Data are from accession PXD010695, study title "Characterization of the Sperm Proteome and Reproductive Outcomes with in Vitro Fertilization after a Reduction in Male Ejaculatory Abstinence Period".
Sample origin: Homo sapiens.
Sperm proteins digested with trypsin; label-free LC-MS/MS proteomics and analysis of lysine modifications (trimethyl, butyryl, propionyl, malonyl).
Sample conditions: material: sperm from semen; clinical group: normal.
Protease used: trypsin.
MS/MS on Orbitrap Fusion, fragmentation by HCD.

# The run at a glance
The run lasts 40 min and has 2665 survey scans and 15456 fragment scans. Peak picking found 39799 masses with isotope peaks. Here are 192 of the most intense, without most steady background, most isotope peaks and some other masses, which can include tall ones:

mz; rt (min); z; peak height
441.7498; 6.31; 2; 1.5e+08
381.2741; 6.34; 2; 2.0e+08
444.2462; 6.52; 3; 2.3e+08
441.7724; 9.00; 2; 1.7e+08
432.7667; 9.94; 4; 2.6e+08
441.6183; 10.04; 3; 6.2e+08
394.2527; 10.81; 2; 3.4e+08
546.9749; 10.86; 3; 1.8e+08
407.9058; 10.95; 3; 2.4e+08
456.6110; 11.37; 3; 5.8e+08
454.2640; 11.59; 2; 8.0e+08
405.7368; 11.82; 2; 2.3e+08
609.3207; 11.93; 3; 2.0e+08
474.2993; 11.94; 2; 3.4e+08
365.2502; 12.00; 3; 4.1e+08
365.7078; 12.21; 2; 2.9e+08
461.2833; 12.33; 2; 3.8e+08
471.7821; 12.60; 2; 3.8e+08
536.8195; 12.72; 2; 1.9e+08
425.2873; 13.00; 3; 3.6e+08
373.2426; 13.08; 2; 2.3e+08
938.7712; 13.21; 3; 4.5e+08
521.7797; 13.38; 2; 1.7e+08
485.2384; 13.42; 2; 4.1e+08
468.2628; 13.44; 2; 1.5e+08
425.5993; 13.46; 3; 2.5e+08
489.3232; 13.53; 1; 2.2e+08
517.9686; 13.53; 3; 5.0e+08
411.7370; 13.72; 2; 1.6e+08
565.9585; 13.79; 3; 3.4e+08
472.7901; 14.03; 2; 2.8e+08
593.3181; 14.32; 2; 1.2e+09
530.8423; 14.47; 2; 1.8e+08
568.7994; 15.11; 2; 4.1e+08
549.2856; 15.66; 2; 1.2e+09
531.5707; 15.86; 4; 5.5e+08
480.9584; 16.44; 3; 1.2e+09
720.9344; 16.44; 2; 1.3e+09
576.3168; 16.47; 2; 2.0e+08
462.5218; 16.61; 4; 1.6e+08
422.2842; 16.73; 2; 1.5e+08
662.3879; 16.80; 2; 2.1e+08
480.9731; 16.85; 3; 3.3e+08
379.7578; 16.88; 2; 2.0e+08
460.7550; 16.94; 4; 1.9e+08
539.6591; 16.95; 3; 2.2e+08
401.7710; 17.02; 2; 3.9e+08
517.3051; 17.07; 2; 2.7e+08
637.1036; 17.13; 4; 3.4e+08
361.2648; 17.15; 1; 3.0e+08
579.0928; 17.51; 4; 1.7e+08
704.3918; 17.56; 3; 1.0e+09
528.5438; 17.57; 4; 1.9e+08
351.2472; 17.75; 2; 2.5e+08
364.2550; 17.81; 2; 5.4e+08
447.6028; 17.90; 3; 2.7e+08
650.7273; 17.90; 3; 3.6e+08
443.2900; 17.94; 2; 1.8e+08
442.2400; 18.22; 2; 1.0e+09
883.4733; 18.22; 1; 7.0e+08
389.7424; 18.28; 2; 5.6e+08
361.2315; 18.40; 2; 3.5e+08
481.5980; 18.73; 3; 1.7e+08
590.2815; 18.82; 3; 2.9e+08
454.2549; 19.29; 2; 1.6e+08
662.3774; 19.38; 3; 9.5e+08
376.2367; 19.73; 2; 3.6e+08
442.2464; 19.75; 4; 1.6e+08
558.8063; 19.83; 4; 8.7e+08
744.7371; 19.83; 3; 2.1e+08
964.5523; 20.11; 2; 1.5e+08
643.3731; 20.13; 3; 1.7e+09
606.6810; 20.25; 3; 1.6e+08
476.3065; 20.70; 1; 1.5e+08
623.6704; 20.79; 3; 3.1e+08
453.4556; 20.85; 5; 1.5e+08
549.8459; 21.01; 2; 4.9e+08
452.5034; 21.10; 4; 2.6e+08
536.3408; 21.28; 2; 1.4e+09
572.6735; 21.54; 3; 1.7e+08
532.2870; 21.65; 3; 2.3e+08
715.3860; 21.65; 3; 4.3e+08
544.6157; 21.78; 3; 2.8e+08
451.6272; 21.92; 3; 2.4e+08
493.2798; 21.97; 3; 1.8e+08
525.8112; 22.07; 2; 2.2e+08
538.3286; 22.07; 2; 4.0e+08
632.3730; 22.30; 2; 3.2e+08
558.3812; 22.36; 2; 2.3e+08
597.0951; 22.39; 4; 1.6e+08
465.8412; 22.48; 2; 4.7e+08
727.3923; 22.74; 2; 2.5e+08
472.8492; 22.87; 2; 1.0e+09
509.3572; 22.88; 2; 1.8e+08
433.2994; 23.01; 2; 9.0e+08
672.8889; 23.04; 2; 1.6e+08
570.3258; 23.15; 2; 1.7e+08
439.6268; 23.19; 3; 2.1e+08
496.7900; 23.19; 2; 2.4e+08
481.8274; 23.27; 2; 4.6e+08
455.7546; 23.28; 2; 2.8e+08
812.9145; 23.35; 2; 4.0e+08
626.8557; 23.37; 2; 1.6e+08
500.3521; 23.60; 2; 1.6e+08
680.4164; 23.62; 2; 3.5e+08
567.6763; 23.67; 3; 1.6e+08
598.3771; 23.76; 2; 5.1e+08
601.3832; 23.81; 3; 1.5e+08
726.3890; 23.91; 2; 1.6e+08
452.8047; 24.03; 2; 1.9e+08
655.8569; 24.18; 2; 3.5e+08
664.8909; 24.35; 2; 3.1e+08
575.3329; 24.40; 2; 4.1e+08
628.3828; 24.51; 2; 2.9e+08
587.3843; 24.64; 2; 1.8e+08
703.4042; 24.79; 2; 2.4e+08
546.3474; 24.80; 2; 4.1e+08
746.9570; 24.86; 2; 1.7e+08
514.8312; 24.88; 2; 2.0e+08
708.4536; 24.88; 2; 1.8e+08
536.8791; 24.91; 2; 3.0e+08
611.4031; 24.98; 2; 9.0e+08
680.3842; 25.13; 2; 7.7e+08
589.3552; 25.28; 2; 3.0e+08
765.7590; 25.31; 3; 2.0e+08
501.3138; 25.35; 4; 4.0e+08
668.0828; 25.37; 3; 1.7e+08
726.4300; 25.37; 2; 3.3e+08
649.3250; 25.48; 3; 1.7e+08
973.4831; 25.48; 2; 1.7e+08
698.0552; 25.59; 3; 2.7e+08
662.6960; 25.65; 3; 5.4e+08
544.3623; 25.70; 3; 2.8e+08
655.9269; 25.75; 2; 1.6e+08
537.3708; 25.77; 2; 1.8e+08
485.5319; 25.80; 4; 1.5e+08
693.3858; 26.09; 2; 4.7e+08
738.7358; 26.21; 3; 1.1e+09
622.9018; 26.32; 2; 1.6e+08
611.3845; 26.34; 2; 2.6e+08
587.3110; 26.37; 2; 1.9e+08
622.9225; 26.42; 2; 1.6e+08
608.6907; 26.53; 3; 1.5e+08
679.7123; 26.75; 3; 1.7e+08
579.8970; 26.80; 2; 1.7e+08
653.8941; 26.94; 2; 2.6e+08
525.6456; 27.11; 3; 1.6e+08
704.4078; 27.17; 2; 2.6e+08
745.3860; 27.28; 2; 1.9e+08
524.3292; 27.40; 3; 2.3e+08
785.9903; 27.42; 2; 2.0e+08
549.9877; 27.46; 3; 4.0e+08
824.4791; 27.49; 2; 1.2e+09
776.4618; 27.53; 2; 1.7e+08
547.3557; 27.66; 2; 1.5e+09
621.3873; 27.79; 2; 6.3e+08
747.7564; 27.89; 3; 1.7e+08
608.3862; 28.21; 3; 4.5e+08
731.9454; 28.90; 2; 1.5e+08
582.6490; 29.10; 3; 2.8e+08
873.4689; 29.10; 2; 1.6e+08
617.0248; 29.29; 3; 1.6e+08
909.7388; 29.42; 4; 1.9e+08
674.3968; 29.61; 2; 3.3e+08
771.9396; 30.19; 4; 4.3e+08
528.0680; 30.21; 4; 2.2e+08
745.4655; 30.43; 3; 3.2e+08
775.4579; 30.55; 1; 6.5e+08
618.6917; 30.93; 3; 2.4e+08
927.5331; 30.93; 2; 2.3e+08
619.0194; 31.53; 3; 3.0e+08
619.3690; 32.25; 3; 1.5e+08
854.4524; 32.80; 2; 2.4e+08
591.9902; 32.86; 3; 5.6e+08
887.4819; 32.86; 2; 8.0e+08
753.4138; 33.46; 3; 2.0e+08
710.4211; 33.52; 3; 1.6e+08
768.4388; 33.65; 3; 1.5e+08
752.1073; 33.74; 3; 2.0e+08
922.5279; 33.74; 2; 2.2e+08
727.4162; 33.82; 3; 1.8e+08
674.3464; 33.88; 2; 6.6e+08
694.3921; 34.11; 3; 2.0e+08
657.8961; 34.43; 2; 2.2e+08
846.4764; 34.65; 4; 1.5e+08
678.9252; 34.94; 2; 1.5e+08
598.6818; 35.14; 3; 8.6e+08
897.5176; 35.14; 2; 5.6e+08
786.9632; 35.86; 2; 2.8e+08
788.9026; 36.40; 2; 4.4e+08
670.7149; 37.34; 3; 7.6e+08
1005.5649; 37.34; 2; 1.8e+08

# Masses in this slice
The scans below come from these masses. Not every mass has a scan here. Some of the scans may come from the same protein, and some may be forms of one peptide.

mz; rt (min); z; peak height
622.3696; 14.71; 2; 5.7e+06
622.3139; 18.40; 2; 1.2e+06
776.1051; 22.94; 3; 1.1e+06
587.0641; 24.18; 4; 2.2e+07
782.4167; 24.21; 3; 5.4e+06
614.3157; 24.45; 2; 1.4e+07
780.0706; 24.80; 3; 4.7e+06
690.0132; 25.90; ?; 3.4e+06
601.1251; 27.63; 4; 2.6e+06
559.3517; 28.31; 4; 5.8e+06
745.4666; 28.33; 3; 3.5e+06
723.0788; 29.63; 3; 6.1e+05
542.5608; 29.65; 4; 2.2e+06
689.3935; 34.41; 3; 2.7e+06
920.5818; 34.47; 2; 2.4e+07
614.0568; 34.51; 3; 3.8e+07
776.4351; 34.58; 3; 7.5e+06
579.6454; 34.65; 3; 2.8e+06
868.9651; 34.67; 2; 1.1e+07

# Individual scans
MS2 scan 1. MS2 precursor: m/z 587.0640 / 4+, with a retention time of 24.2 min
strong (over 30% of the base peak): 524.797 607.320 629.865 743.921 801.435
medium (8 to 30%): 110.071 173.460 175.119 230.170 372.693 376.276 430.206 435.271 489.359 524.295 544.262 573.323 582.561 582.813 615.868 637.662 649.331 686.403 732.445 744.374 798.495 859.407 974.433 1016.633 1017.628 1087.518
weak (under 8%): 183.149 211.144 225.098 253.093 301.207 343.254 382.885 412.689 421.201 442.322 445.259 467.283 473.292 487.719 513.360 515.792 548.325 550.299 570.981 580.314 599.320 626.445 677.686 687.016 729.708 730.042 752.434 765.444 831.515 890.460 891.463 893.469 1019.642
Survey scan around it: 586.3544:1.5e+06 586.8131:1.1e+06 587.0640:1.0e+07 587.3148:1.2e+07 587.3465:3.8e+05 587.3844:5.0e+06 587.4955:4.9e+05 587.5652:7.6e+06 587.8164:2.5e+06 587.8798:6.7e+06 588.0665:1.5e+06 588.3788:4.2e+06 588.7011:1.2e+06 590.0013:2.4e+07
What it could be:
1) (tmt)-AGSMK(tmt)DPLLDDHGDFIR: confident, 99%
Source protein: Unconventional myosin-VI (MYO6, Q9UM54)
Ion assignments:
ion	m/z
Imm-H	110.07
y1	175.12
PL-CO internal	183.15
PL internal	211.14
DH-CO internal	225.10
whole tag	230.17
DH internal	253.09
b1	301.21
y6 2+	372.69
y7-H2O 2+	421.20
y7 2+	430.21
y3	435.27
b3	445.26
b5 2+	467.28
K(tmt)D internal	473.29
y8 2+	487.72
b6-H2O 2+	515.79
b6 2+	524.80
y9 2+	544.26
y4	550.30
b7 2+	573.32
b12 3+	580.31
parent-H2O 4+	582.56
parent-NH3 4+	582.81
b13 3+	599.32
y5	607.32
b8 2+	629.87
b14 3+	637.66
y11 2+	649.33
b9 2+	686.40
b10 2+	743.92
y6	744.37
b11 2+	801.44
y7	859.41
y8	974.43
y9	1087.52

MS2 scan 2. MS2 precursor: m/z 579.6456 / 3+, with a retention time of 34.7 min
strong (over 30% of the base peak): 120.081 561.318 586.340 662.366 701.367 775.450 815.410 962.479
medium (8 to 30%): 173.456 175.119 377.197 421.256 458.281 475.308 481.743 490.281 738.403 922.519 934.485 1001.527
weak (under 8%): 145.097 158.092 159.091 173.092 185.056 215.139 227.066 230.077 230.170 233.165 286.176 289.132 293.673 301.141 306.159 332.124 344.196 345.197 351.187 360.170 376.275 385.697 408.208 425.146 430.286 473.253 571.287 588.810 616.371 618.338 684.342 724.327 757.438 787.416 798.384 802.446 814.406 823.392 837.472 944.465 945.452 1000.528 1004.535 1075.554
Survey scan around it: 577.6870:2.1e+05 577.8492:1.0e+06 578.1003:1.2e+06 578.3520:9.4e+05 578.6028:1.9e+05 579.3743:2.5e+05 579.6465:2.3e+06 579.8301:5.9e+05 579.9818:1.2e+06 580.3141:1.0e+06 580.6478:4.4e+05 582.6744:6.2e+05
What it could be:
1) (tmt)-DLQDNFLTALAMR: confident, 99%
Source protein: Cilia- and flagella-associated protein 299 (CFAP299, Q6V702)
Ion assignments:
ion	m/z
Imm-F	120.08
TA-CO internal	145.10
y1-NH3	158.09
TA internal	173.09
y1	175.12
LT internal	215.14
DN internal	230.08
whole tag	230.17
LTA internal	286.18
y2-NH3	289.13
y2	306.16
b1	345.20
y3-NH3	360.17
y3	377.20
a2	430.29
b2	458.28
y4-NH3	473.25
y4	490.28
y5	561.32
b3	586.34
y6	662.37
b4-NH3	684.34
b4	701.37
y7-H2O	757.44
y7	775.45
a5	787.42
b5-NH3	798.38
b5	815.41
y8	922.52
a6	934.49
b6-H2O	944.47
b6-NH3	945.45
b6	962.48
b7	1075.55

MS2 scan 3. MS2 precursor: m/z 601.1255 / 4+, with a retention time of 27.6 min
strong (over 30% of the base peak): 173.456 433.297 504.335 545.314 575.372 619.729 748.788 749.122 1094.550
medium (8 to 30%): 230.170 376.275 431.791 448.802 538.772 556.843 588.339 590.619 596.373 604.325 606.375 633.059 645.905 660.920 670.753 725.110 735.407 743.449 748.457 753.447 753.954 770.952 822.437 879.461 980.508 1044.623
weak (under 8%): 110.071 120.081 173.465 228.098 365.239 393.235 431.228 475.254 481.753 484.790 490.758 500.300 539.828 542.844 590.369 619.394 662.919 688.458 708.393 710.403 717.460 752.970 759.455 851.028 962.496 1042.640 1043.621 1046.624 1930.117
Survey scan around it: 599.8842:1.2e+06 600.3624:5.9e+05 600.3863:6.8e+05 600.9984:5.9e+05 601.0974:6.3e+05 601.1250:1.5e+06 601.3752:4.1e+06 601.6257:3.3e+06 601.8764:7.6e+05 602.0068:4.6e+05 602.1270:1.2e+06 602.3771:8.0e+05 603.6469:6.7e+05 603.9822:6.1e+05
What it could be:
1) (tmt)-SIDGPIRLPIVDK(tmt)YK(tmt): probable, 90%
Source protein: Eukaryotic peptide chain release factor GTP-binding subunit ERF3B (GSPT2, Q8IYD1)
Ion assignments:
ion	m/z
whole tag	230.17
y1	376.28
y3 2+	448.80
b7 2+	484.79
b3	545.31
y12 3+	619.73
y7 2+	660.92
y8 2+	717.46
b12 2+	753.45
b12 2+ isotope	753.95

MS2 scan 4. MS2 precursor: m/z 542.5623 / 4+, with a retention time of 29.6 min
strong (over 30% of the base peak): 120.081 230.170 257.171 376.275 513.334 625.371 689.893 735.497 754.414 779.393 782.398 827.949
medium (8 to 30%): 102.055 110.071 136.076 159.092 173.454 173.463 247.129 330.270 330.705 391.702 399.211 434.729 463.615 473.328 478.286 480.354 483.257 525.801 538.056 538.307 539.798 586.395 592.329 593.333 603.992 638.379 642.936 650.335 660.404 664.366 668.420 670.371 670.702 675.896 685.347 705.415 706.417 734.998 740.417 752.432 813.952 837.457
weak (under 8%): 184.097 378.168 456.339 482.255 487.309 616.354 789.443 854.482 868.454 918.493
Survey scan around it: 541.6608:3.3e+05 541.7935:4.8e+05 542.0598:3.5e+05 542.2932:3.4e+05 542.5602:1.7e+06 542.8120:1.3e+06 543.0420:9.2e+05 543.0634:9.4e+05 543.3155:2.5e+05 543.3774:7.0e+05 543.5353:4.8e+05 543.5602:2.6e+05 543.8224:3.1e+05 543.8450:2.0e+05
What it could be:
1) (tmt)-TFWDLK(tmt)EEFHK(tmt): confident, 99%
Source protein: TRAF family member-associated NF-kappa-B activator (TANK, Q92844)
Ion assignments:
ion	m/z
Imm-E	102.06
Imm-H	110.07
Imm-F	120.08
Imm-W	159.09
whole tag	230.17
y2 2+	257.17
y3 2+	330.71
y1	376.28
y7 3+	463.62
b2	478.29
K(tmt)E internal	487.31
y2	513.33
parent-H2O 4+	538.06
parent-NH3 4+	538.31
K(tmt)EE internal	616.35
b6 2+	625.37
y6 2+	638.38
y3	660.40
b3	664.37
b7 2+	689.89
y8 2+	752.43
b8 2+	754.41
b4	779.39
y4	789.44
b9 2+	827.95
y5	918.49

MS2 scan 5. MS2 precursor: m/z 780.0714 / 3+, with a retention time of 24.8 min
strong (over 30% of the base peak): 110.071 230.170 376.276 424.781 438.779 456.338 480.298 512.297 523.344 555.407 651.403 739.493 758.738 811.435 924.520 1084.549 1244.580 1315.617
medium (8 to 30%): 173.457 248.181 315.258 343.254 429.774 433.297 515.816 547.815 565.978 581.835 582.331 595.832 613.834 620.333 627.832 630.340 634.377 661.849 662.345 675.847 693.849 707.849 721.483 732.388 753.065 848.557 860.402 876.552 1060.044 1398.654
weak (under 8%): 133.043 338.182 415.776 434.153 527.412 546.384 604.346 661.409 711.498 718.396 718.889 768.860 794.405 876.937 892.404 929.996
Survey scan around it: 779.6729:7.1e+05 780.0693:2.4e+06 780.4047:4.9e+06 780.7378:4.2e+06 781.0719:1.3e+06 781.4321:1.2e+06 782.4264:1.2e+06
What it could be:
1) (tmt)-LIVPSHM(ox)AC(cam)C(cam)LC(cam)QFK(tmt): confident, 99%
Source protein: Leucine-rich repeat-containing protein 37A3 (LRRC37A3, O60309)
Ion assignments:
ion	m/z
Imm-H	110.07
Imm-C(cam)	133.04
whole tag	230.17
a1	315.26
b1	343.25
y1	376.28
b6-H2O 2+	429.77
C(cam)C(cam)L internal	434.15
b6 2+	438.78
b2	456.34
b7 2+	512.30
y2	523.34
a3	527.41
b8 2+	547.82
b3	555.41
b9 2+	627.83
y3-NH3	634.38
y3	651.40
b10 2+	707.85
a5	711.50
b5-H2O	721.48
b5	739.49
parent-CH4SO 3+	758.74
y4-NH3	794.41
y4	811.44
a6	848.56
y12-CH4SO 2+	860.40
b6	876.55
y12 2+	892.40
y5	924.52
y6	1084.55
y7	1244.58
y8	1315.62
y9-CH4SO	1398.65

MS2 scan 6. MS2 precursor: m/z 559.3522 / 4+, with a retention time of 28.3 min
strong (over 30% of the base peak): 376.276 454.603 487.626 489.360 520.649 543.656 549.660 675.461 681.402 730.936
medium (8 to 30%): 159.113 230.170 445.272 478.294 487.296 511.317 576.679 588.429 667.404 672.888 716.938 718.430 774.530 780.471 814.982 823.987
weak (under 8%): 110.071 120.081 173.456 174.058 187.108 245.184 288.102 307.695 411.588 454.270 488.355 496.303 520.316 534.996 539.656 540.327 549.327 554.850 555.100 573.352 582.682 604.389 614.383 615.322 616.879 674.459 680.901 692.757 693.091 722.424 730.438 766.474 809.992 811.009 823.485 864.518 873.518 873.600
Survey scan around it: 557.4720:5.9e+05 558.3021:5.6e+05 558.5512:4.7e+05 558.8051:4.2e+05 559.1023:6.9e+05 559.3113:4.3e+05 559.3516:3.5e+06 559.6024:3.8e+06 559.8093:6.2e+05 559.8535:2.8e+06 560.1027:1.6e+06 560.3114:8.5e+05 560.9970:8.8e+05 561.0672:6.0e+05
What it could be:
1) (tmt)-RLDK(tmt)FNEVVSVLK(tmt): confident, 99%
Source protein: Unconventional myosin-VI (MYO6, Q9UM54)
Ion assignments:
ion	m/z
Imm-F	120.08
VS-CO internal	159.11
VS internal	187.11
whole tag	230.17
y2 2+	245.18
b3 2+	307.70
y1	376.28
b6 3+	411.59
b7 3+	454.60
b8 3+	487.63
y2	489.36
b9 3+	520.65
b10 3+	549.66
parent-H2O 4+	554.85
parent-NH3 4+	555.10
b11 3+	582.68
y3	588.43
b3	614.38
b6 2+	616.88
b7-NH3 2+	672.89
y4	675.46
b7 2+	681.40
b8-NH3 2+	722.42
b8 2+	730.94
y5	774.53
b9 2+	780.47
y10 2+	811.01
b10-H2O 2+	814.98
b10 2+	823.99
b11-H2O 2+	864.52
b11 2+	873.52
y6	873.60

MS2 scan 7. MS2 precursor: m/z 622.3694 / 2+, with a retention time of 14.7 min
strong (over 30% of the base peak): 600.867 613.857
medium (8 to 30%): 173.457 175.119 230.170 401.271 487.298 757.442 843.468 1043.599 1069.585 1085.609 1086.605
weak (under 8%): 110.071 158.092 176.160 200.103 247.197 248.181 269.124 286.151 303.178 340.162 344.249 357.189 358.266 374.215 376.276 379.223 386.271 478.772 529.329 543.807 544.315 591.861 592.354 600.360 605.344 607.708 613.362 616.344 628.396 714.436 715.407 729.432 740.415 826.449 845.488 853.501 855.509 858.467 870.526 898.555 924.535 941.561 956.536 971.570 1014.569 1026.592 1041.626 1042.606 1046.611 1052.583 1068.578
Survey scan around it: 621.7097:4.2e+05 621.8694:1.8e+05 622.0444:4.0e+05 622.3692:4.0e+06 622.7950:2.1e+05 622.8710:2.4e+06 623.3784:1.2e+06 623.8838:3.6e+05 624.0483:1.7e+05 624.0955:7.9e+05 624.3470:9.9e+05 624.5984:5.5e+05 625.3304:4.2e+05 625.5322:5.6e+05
What it could be:
1) (tmt)-RELLEAQR: probable, 85%
2) (tmt)-REELAQIR: unlikely, 10%
Ion assignments, taking the likeliest candidate:
ion	m/z
y1-NH3	158.09
y1	175.12
whole tag	230.17
y2-NH3	286.15
y2	303.18
y3-NH3	357.19
y3	374.22
b1	386.27
parent-H2O 2+	613.36
parent-NH3 2+	613.86
y5	616.34
b3	628.40
y6	729.43
b5-NH3	853.50
y7	858.47
b5	870.53
b6-NH3	924.54
b6	941.56

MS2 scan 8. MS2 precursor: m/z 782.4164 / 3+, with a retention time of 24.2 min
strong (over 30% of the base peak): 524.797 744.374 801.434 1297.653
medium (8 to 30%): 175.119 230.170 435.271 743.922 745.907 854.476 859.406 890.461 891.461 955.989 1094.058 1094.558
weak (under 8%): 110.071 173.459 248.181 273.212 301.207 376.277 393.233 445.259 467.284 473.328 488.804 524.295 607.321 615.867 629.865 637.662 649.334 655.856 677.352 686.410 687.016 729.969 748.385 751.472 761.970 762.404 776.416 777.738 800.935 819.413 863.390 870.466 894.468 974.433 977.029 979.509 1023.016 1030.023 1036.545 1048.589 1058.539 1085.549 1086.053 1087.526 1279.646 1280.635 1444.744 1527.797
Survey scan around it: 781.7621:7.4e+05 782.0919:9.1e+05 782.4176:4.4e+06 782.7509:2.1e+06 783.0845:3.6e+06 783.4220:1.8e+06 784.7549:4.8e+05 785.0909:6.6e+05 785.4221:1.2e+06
The same neutral mass as scan 1, in a different charge state and at about the same time. Shared peaks include scan 1's y1, y3, y5, y6, y7, y8, y9 and y11 2+.
What it could be:
1) (tmt)-AGSMK(tmt)DPLLDDHGDFIR: confident, 99%
Source protein: Unconventional myosin-VI (MYO6, Q9UM54)
Ion assignments:
ion	m/z
Imm-H	110.07
y1	175.12
whole tag	230.17
a1	273.21
b1	301.21
y3	435.27
b3	445.26
b5 2+	467.28
b6 2+	524.80
y5	607.32
b8 2+	629.87
y11 2+	649.33
b9 2+	686.41
b10 2+	743.92
y6	744.37
parent-H2O 3+	776.42
b11 2+	801.43
y7	859.41
b14 2+	955.99
y8	974.43
y16 2+	1023.02
b6	1048.59
y9	1087.53
y11-H2O	1279.65
y11-NH3	1280.64
y11	1297.65

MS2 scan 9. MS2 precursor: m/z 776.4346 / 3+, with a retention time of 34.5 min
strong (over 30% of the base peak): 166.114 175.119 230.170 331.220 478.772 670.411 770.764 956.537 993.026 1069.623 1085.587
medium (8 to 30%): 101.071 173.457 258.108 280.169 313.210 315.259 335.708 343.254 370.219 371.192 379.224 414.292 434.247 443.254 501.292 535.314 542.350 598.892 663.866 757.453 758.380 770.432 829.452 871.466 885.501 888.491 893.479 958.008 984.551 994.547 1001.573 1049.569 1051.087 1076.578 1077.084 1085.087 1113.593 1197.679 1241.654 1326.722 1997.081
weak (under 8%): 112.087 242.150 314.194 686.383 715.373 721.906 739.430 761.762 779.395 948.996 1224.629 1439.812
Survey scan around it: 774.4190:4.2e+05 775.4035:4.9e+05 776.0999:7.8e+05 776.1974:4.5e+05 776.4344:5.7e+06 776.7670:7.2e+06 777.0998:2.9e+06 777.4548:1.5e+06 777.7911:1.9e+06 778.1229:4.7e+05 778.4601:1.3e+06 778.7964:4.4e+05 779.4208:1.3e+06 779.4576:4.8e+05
What it could be:
1) (tmt)-LAQQSQALQELISELDRR: confident, 99%
Source protein: E3 ubiquitin-protein ligase TRIM21 (TRIM21, P19474)
Ion assignments:
ion	m/z
Imm-Q	101.07
Imm-R-NH3	112.09
y2 2+	166.11
y1	175.12
whole tag	230.17
LQ internal	242.15
QE internal	258.11
y4 2+	280.17
y2-H2O	313.21
y2-NH3	314.19
a1	315.26
y2	331.22
b1	343.25
LQE internal	371.19
b2	414.29
ELIS internal	443.25
y8 2+	501.29
b3	542.35
b4	670.41
y11 2+	686.38
y12 2+	721.91
b5-H2O	739.43
y6-NH3	758.38
parent-H2O 3+	770.43
parent-NH3 3+	770.76
y14 2+	829.45
y7-NH3	871.47
b6	885.50
y7	888.49
y15 2+	893.48
y16-NH3 2+	949.00
b7	956.54
y8-NH3	984.55
y17 2+	993.03
y8	1001.57
b8	1069.62
b17 2+	1077.08
y9-NH3	1113.59
b9	1197.68
y10-NH3	1241.65
b10	1326.72
b11	1439.81
b16	1997.08

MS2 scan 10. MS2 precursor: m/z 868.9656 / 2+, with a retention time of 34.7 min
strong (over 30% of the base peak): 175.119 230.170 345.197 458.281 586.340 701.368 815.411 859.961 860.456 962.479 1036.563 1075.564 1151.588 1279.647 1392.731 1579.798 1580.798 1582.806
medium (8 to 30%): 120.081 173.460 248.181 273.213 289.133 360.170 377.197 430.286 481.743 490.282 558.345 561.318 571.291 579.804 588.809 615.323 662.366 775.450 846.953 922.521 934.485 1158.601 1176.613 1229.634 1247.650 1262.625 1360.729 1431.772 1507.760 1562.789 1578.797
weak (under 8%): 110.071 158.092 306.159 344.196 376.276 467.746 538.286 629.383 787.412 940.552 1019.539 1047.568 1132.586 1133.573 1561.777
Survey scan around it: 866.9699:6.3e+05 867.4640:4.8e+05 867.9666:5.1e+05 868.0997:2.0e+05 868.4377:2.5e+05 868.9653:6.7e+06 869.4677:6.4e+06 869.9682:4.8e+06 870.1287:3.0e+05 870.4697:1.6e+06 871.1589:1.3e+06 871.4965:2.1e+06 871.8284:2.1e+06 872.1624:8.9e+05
The same neutral mass as scan 2, in a different charge state and at about the same time. The peaks in common include scan 2's y1, y2, y3, y4, y5, y6, y7 and y8.
What it could be:
1) (tmt)-DLQDNFLTALAMR: confident, 99%
Source protein: Cilia- and flagella-associated protein 299 (CFAP299, Q6V702)
Ion assignments:
ion	m/z
Imm-F	120.08
y1-NH3	158.09
y1	175.12
whole tag	230.17
y2-NH3	289.13
y2	306.16
b1	345.20
y3-NH3	360.17
y3	377.20
a2	430.29
b2	458.28
y4	490.28
a3	558.35
y5	561.32
b3	586.34
y6	662.37
b4	701.37
y7	775.45
a5	787.41
b5	815.41
parent-H2O 2+	859.96
parent-NH3 2+	860.46
y8	922.52
a6	934.49
b6	962.48
y9-NH3	1019.54
y9	1036.56
a7	1047.57
b7	1075.56
y10-H2O	1133.57
y10	1151.59
b8-H2O	1158.60
b8	1176.61
b9-H2O	1229.63
b9	1247.65
y11-NH3	1262.63
y11	1279.65
b10	1360.73
y12	1392.73
b11	1431.77

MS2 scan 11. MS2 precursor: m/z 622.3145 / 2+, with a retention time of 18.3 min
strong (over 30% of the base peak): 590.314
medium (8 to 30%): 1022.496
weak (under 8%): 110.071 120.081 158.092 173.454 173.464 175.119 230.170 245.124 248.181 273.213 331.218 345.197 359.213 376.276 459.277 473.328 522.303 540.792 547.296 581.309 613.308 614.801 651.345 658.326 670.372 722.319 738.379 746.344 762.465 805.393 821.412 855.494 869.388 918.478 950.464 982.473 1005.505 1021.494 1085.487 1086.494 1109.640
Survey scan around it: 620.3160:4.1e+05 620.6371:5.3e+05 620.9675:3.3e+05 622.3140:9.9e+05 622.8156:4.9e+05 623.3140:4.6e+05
What it could be:
1) (tmt)-EM(ox)SEFLSR: confident, 99%
Source protein: Unconventional myosin-VI (MYO6, Q9UM54)
Ion assignments:
ion	m/z
Imm-F	120.08
y1-NH3	158.09
y1	175.12
whole tag	230.17
y2-NH3	245.12
a1	331.22
b1	359.21
y4	522.30
parent-CH4SO 2+	590.31
parent-H2O 2+	613.31
y5	651.35
b4-CH4SO	658.33
b4	722.32
y6	738.38
b5-CH4SO	805.39
y7-CH4SO	821.41
b5	869.39
b6-CH4SO	918.48
b6	982.47
b7-CH4SO	1005.51

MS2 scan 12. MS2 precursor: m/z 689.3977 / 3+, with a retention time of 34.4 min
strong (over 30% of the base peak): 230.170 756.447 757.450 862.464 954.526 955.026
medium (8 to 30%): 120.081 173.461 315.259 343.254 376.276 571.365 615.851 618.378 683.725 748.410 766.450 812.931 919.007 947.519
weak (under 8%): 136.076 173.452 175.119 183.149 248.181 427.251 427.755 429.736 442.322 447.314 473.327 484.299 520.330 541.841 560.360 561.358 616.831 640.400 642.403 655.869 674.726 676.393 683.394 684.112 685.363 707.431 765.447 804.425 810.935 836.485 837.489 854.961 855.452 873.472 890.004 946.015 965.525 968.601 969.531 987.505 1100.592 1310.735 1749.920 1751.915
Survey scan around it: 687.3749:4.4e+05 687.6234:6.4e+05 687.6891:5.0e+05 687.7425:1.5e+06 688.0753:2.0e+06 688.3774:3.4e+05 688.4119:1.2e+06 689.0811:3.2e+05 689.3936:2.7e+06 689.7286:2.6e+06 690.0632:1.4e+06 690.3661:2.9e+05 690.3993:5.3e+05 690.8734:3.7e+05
What it could be:
1) (tmt)-IVEANPLLEAFGNAK(tmt), carrying a sodium ion in place of a proton (+21.982 Da) at an undetermined site: probable, 90%
Source protein: Unconventional myosin-VI (MYO6, Q9UM54)
Ion assignments:
ion	m/z
Imm-F	120.08
whole tag	230.17
a1	315.26
b1	343.25
y1	376.28
b2	442.32
y2	447.31
y3	561.36
b3	571.37
y4	618.38
b4	642.40
y10 2+	655.87
parent-H2O 3+	683.39
parent-NH3 3+	683.73
y12 2+	748.41
b5	756.45
y5	765.45
y13-NH3 2+	804.43
y13 2+	812.93
y6	836.49
y6 isotope	837.49
y14 2+	862.46
y7	987.51
y8	1100.59
y10	1310.74

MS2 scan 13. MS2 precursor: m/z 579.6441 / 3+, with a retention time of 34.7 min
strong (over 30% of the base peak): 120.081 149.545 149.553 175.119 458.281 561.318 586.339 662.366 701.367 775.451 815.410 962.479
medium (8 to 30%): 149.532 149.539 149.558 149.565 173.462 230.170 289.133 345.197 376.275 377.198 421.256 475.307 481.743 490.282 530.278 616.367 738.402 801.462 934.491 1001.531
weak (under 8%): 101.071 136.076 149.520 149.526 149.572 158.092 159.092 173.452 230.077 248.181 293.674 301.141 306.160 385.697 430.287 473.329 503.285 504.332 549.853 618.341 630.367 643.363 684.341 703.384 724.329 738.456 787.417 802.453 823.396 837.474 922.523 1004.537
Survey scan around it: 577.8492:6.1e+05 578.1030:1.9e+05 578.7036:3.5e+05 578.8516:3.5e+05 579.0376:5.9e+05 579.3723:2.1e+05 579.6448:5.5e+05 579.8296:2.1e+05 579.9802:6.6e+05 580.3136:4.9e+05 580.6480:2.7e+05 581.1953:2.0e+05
The same precursor as scan 2 and at about the same time. The peaks in common include that scan's y1, y2, y3, y4, y5, y6, y7 and y8.
What it could be:
1) (tmt)-DLQDNFLTALAMR: confident, 99%
Source protein: Cilia- and flagella-associated protein 299 (CFAP299, Q6V702)
Ion assignments:
ion	m/z
Imm-Q	101.07
Imm-F	120.08
y1-NH3	158.09
y1	175.12
DN internal	230.08
whole tag	230.17
y2-NH3	289.13
y2	306.16
b1	345.20
y3	377.20
a2	430.29
b2	458.28
y4	490.28
y5	561.32
b3	586.34
y6	662.37
b4-NH3	684.34
b4	701.37
y7	775.45
a5	787.42
b5	815.41
y8	922.52
b6	962.48

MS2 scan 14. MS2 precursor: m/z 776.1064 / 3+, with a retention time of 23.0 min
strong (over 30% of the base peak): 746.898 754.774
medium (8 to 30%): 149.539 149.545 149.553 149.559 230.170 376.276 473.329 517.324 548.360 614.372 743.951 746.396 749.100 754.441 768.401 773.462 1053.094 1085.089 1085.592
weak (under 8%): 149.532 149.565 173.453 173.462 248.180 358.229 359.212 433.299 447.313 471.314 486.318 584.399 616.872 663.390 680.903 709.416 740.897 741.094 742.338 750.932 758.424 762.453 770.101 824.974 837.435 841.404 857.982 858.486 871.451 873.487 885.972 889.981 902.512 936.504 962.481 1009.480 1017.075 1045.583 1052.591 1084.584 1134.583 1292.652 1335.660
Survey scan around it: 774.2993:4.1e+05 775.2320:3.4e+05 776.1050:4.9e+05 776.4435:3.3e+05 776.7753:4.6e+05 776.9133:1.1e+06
What it could be:
1) (tmt)-GLVDK(tmt)FNQGM(ox)VDTAK(tmt): probable, 90%
Source protein: Protein disulfide isomerase CRELD2 (CRELD2, Q6UXH1)
Ion assignments:
ion	m/z
whole tag	230.17
y1	376.28
y2	447.31
b5 2+	486.32
y3	548.36
b4	614.37
b7 2+	616.87
y4	663.39
b8 2+	680.90
b9 2+	709.42
parent-CH4SO 3+	754.77
y5	762.45
parent-H2O 3+	770.10
b12 2+	889.98
y7-CH4SO	902.51

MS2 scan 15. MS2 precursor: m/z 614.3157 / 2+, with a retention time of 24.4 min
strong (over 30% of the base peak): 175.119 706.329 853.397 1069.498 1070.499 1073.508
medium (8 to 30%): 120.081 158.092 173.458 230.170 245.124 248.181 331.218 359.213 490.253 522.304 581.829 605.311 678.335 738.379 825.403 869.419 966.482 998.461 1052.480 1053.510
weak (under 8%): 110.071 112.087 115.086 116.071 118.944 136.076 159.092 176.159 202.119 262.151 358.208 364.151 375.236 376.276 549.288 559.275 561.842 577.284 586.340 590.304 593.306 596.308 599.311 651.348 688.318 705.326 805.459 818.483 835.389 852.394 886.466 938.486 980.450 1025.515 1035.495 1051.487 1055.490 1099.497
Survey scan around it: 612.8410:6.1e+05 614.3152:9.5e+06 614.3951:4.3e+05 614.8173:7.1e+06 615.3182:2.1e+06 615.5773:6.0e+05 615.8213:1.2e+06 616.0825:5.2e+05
Relative to scan 11, this peptide measures about 16.00 Da lighter. The peaks in common include that scan's b1, y1, y4, y5 and y6. Shifted by that mass: scan 11's b4 to 706.33, b5 to 853.40, b6 to 966.48.
What it could be:
1) (tmt)-EMSEFLSR: confident, 99%
Source protein: Unconventional myosin-VI (MYO6, Q9UM54)
Ion assignments:
ion	m/z
Imm-R-NH3	112.09
Imm-F	120.08
y1-NH3	158.09
y1	175.12
whole tag	230.17
y2-NH3	245.12
y2	262.15
a1	331.22
y3-NH3	358.21
b1	359.21
SEF internal	364.15
y3	375.24
b2	490.25
y4	522.30
a3	549.29
b3-H2O	559.28
b3	577.28
parent-H2O 2+	605.31
y5	651.35
a4	678.34
b4-H2O	688.32
b4	706.33
y6	738.38
a5	825.40
b5-H2O	835.39
y7-NH3	852.39
b5	853.40
y7	869.42
a6	938.49
b6	966.48
a7	1025.52
b7-H2O	1035.50
b7	1053.51

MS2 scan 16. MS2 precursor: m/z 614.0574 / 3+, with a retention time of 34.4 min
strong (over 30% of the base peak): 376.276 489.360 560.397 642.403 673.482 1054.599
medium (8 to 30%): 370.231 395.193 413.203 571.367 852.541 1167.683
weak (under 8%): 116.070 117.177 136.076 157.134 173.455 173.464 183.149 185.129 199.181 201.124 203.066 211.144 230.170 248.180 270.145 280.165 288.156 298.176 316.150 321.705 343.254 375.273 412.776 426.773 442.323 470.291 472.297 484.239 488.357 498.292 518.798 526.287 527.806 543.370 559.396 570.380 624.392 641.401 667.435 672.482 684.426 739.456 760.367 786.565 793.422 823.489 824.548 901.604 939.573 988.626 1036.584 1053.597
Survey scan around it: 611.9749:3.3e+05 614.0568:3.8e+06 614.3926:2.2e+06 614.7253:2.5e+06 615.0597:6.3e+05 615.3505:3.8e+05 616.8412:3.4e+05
What it could be:
1) (tmt)-LEVAPISDIIAIK(tmt): confident, 99%
Source protein: Electron transfer flavoprotein subunit alpha, mitochondrial (ETFA, P13804)
Ion assignments:
ion	m/z
IA-CO internal	157.13
PI-CO internal	183.15
IA internal	185.13
IS internal	201.12
SD internal	203.07
PI internal	211.14
whole tag	230.17
PIS-H2O internal	280.17
PIS internal	298.18
ISD internal	316.15
b1	343.25
y1	376.28
PISD internal	413.20
b2	472.30
y2	489.36
PISDI internal	526.29
a3	543.37
y3	560.40
b3	571.37
b4-H2O	624.39
b4	642.40
y4	673.48
b5	739.46
y5	786.57
a6	824.55
b6	852.54
b7	939.57
y7	988.63
b8-H2O	1036.58
b8	1054.60
b9	1167.68

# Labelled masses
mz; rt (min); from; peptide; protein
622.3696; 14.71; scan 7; (tmt)-RELLEAQR; -
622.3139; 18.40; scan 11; (tmt)-EM(ox)SEFLSR; MYO6
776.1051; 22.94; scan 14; (tmt)-GLVDK(tmt)FNQGM(ox)VDTAK(tmt); CRELD2
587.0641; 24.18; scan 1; (tmt)-AGSMK(tmt)DPLLDDHGDFIR; MYO6
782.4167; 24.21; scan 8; (tmt)-AGSMK(tmt)DPLLDDHGDFIR; MYO6
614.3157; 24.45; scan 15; (tmt)-EMSEFLSR; MYO6
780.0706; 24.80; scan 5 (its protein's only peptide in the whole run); (tmt)-LIVPSHM(ox)AC(cam)C(cam)LC(cam)QFK(tmt); LRRC37A3 (rests on one peptide)
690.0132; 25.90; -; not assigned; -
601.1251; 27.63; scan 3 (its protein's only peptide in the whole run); (tmt)-SIDGPIRLPIVDK(tmt)YK(tmt); GSPT2 (rests on one peptide)
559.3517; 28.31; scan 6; (tmt)-RLDK(tmt)FNEVVSVLK(tmt); MYO6
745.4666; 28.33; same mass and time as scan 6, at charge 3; (tmt)-RLDK(tmt)FNEVVSVLK(tmt); MYO6
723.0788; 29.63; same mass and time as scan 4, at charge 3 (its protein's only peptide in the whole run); (tmt)-TFWDLK(tmt)EEFHK(tmt); TANK (rests on one peptide)
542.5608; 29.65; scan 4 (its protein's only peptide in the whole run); (tmt)-TFWDLK(tmt)EEFHK(tmt); TANK (rests on one peptide)
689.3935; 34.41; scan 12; (tmt)-IVEANPLLEAFGNAK(tmt), carrying a sodium ion in place of a proton (+21.982 Da) at an undetermined site; MYO6
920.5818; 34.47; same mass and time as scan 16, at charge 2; (tmt)-LEVAPISDIIAIK(tmt); ETFA
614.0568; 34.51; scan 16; (tmt)-LEVAPISDIIAIK(tmt); ETFA
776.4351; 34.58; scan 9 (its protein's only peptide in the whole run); (tmt)-LAQQSQALQELISELDRR; TRIM21 (rests on one peptide)
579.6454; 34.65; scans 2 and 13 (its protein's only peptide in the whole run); (tmt)-DLQDNFLTALAMR; CFAP299 (rests on one peptide)
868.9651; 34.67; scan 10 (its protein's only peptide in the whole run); (tmt)-DLQDNFLTALAMR; CFAP299 (rests on one peptide)

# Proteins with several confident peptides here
- Scans 1, 6, 8, 11, 12 and 15: 4 peptides of Unconventional myosin-VI (MYO6, Q9UM54). These scans cover residues 182-196, 303-319, 849-861 and 1061-1068 of its 1294 residues.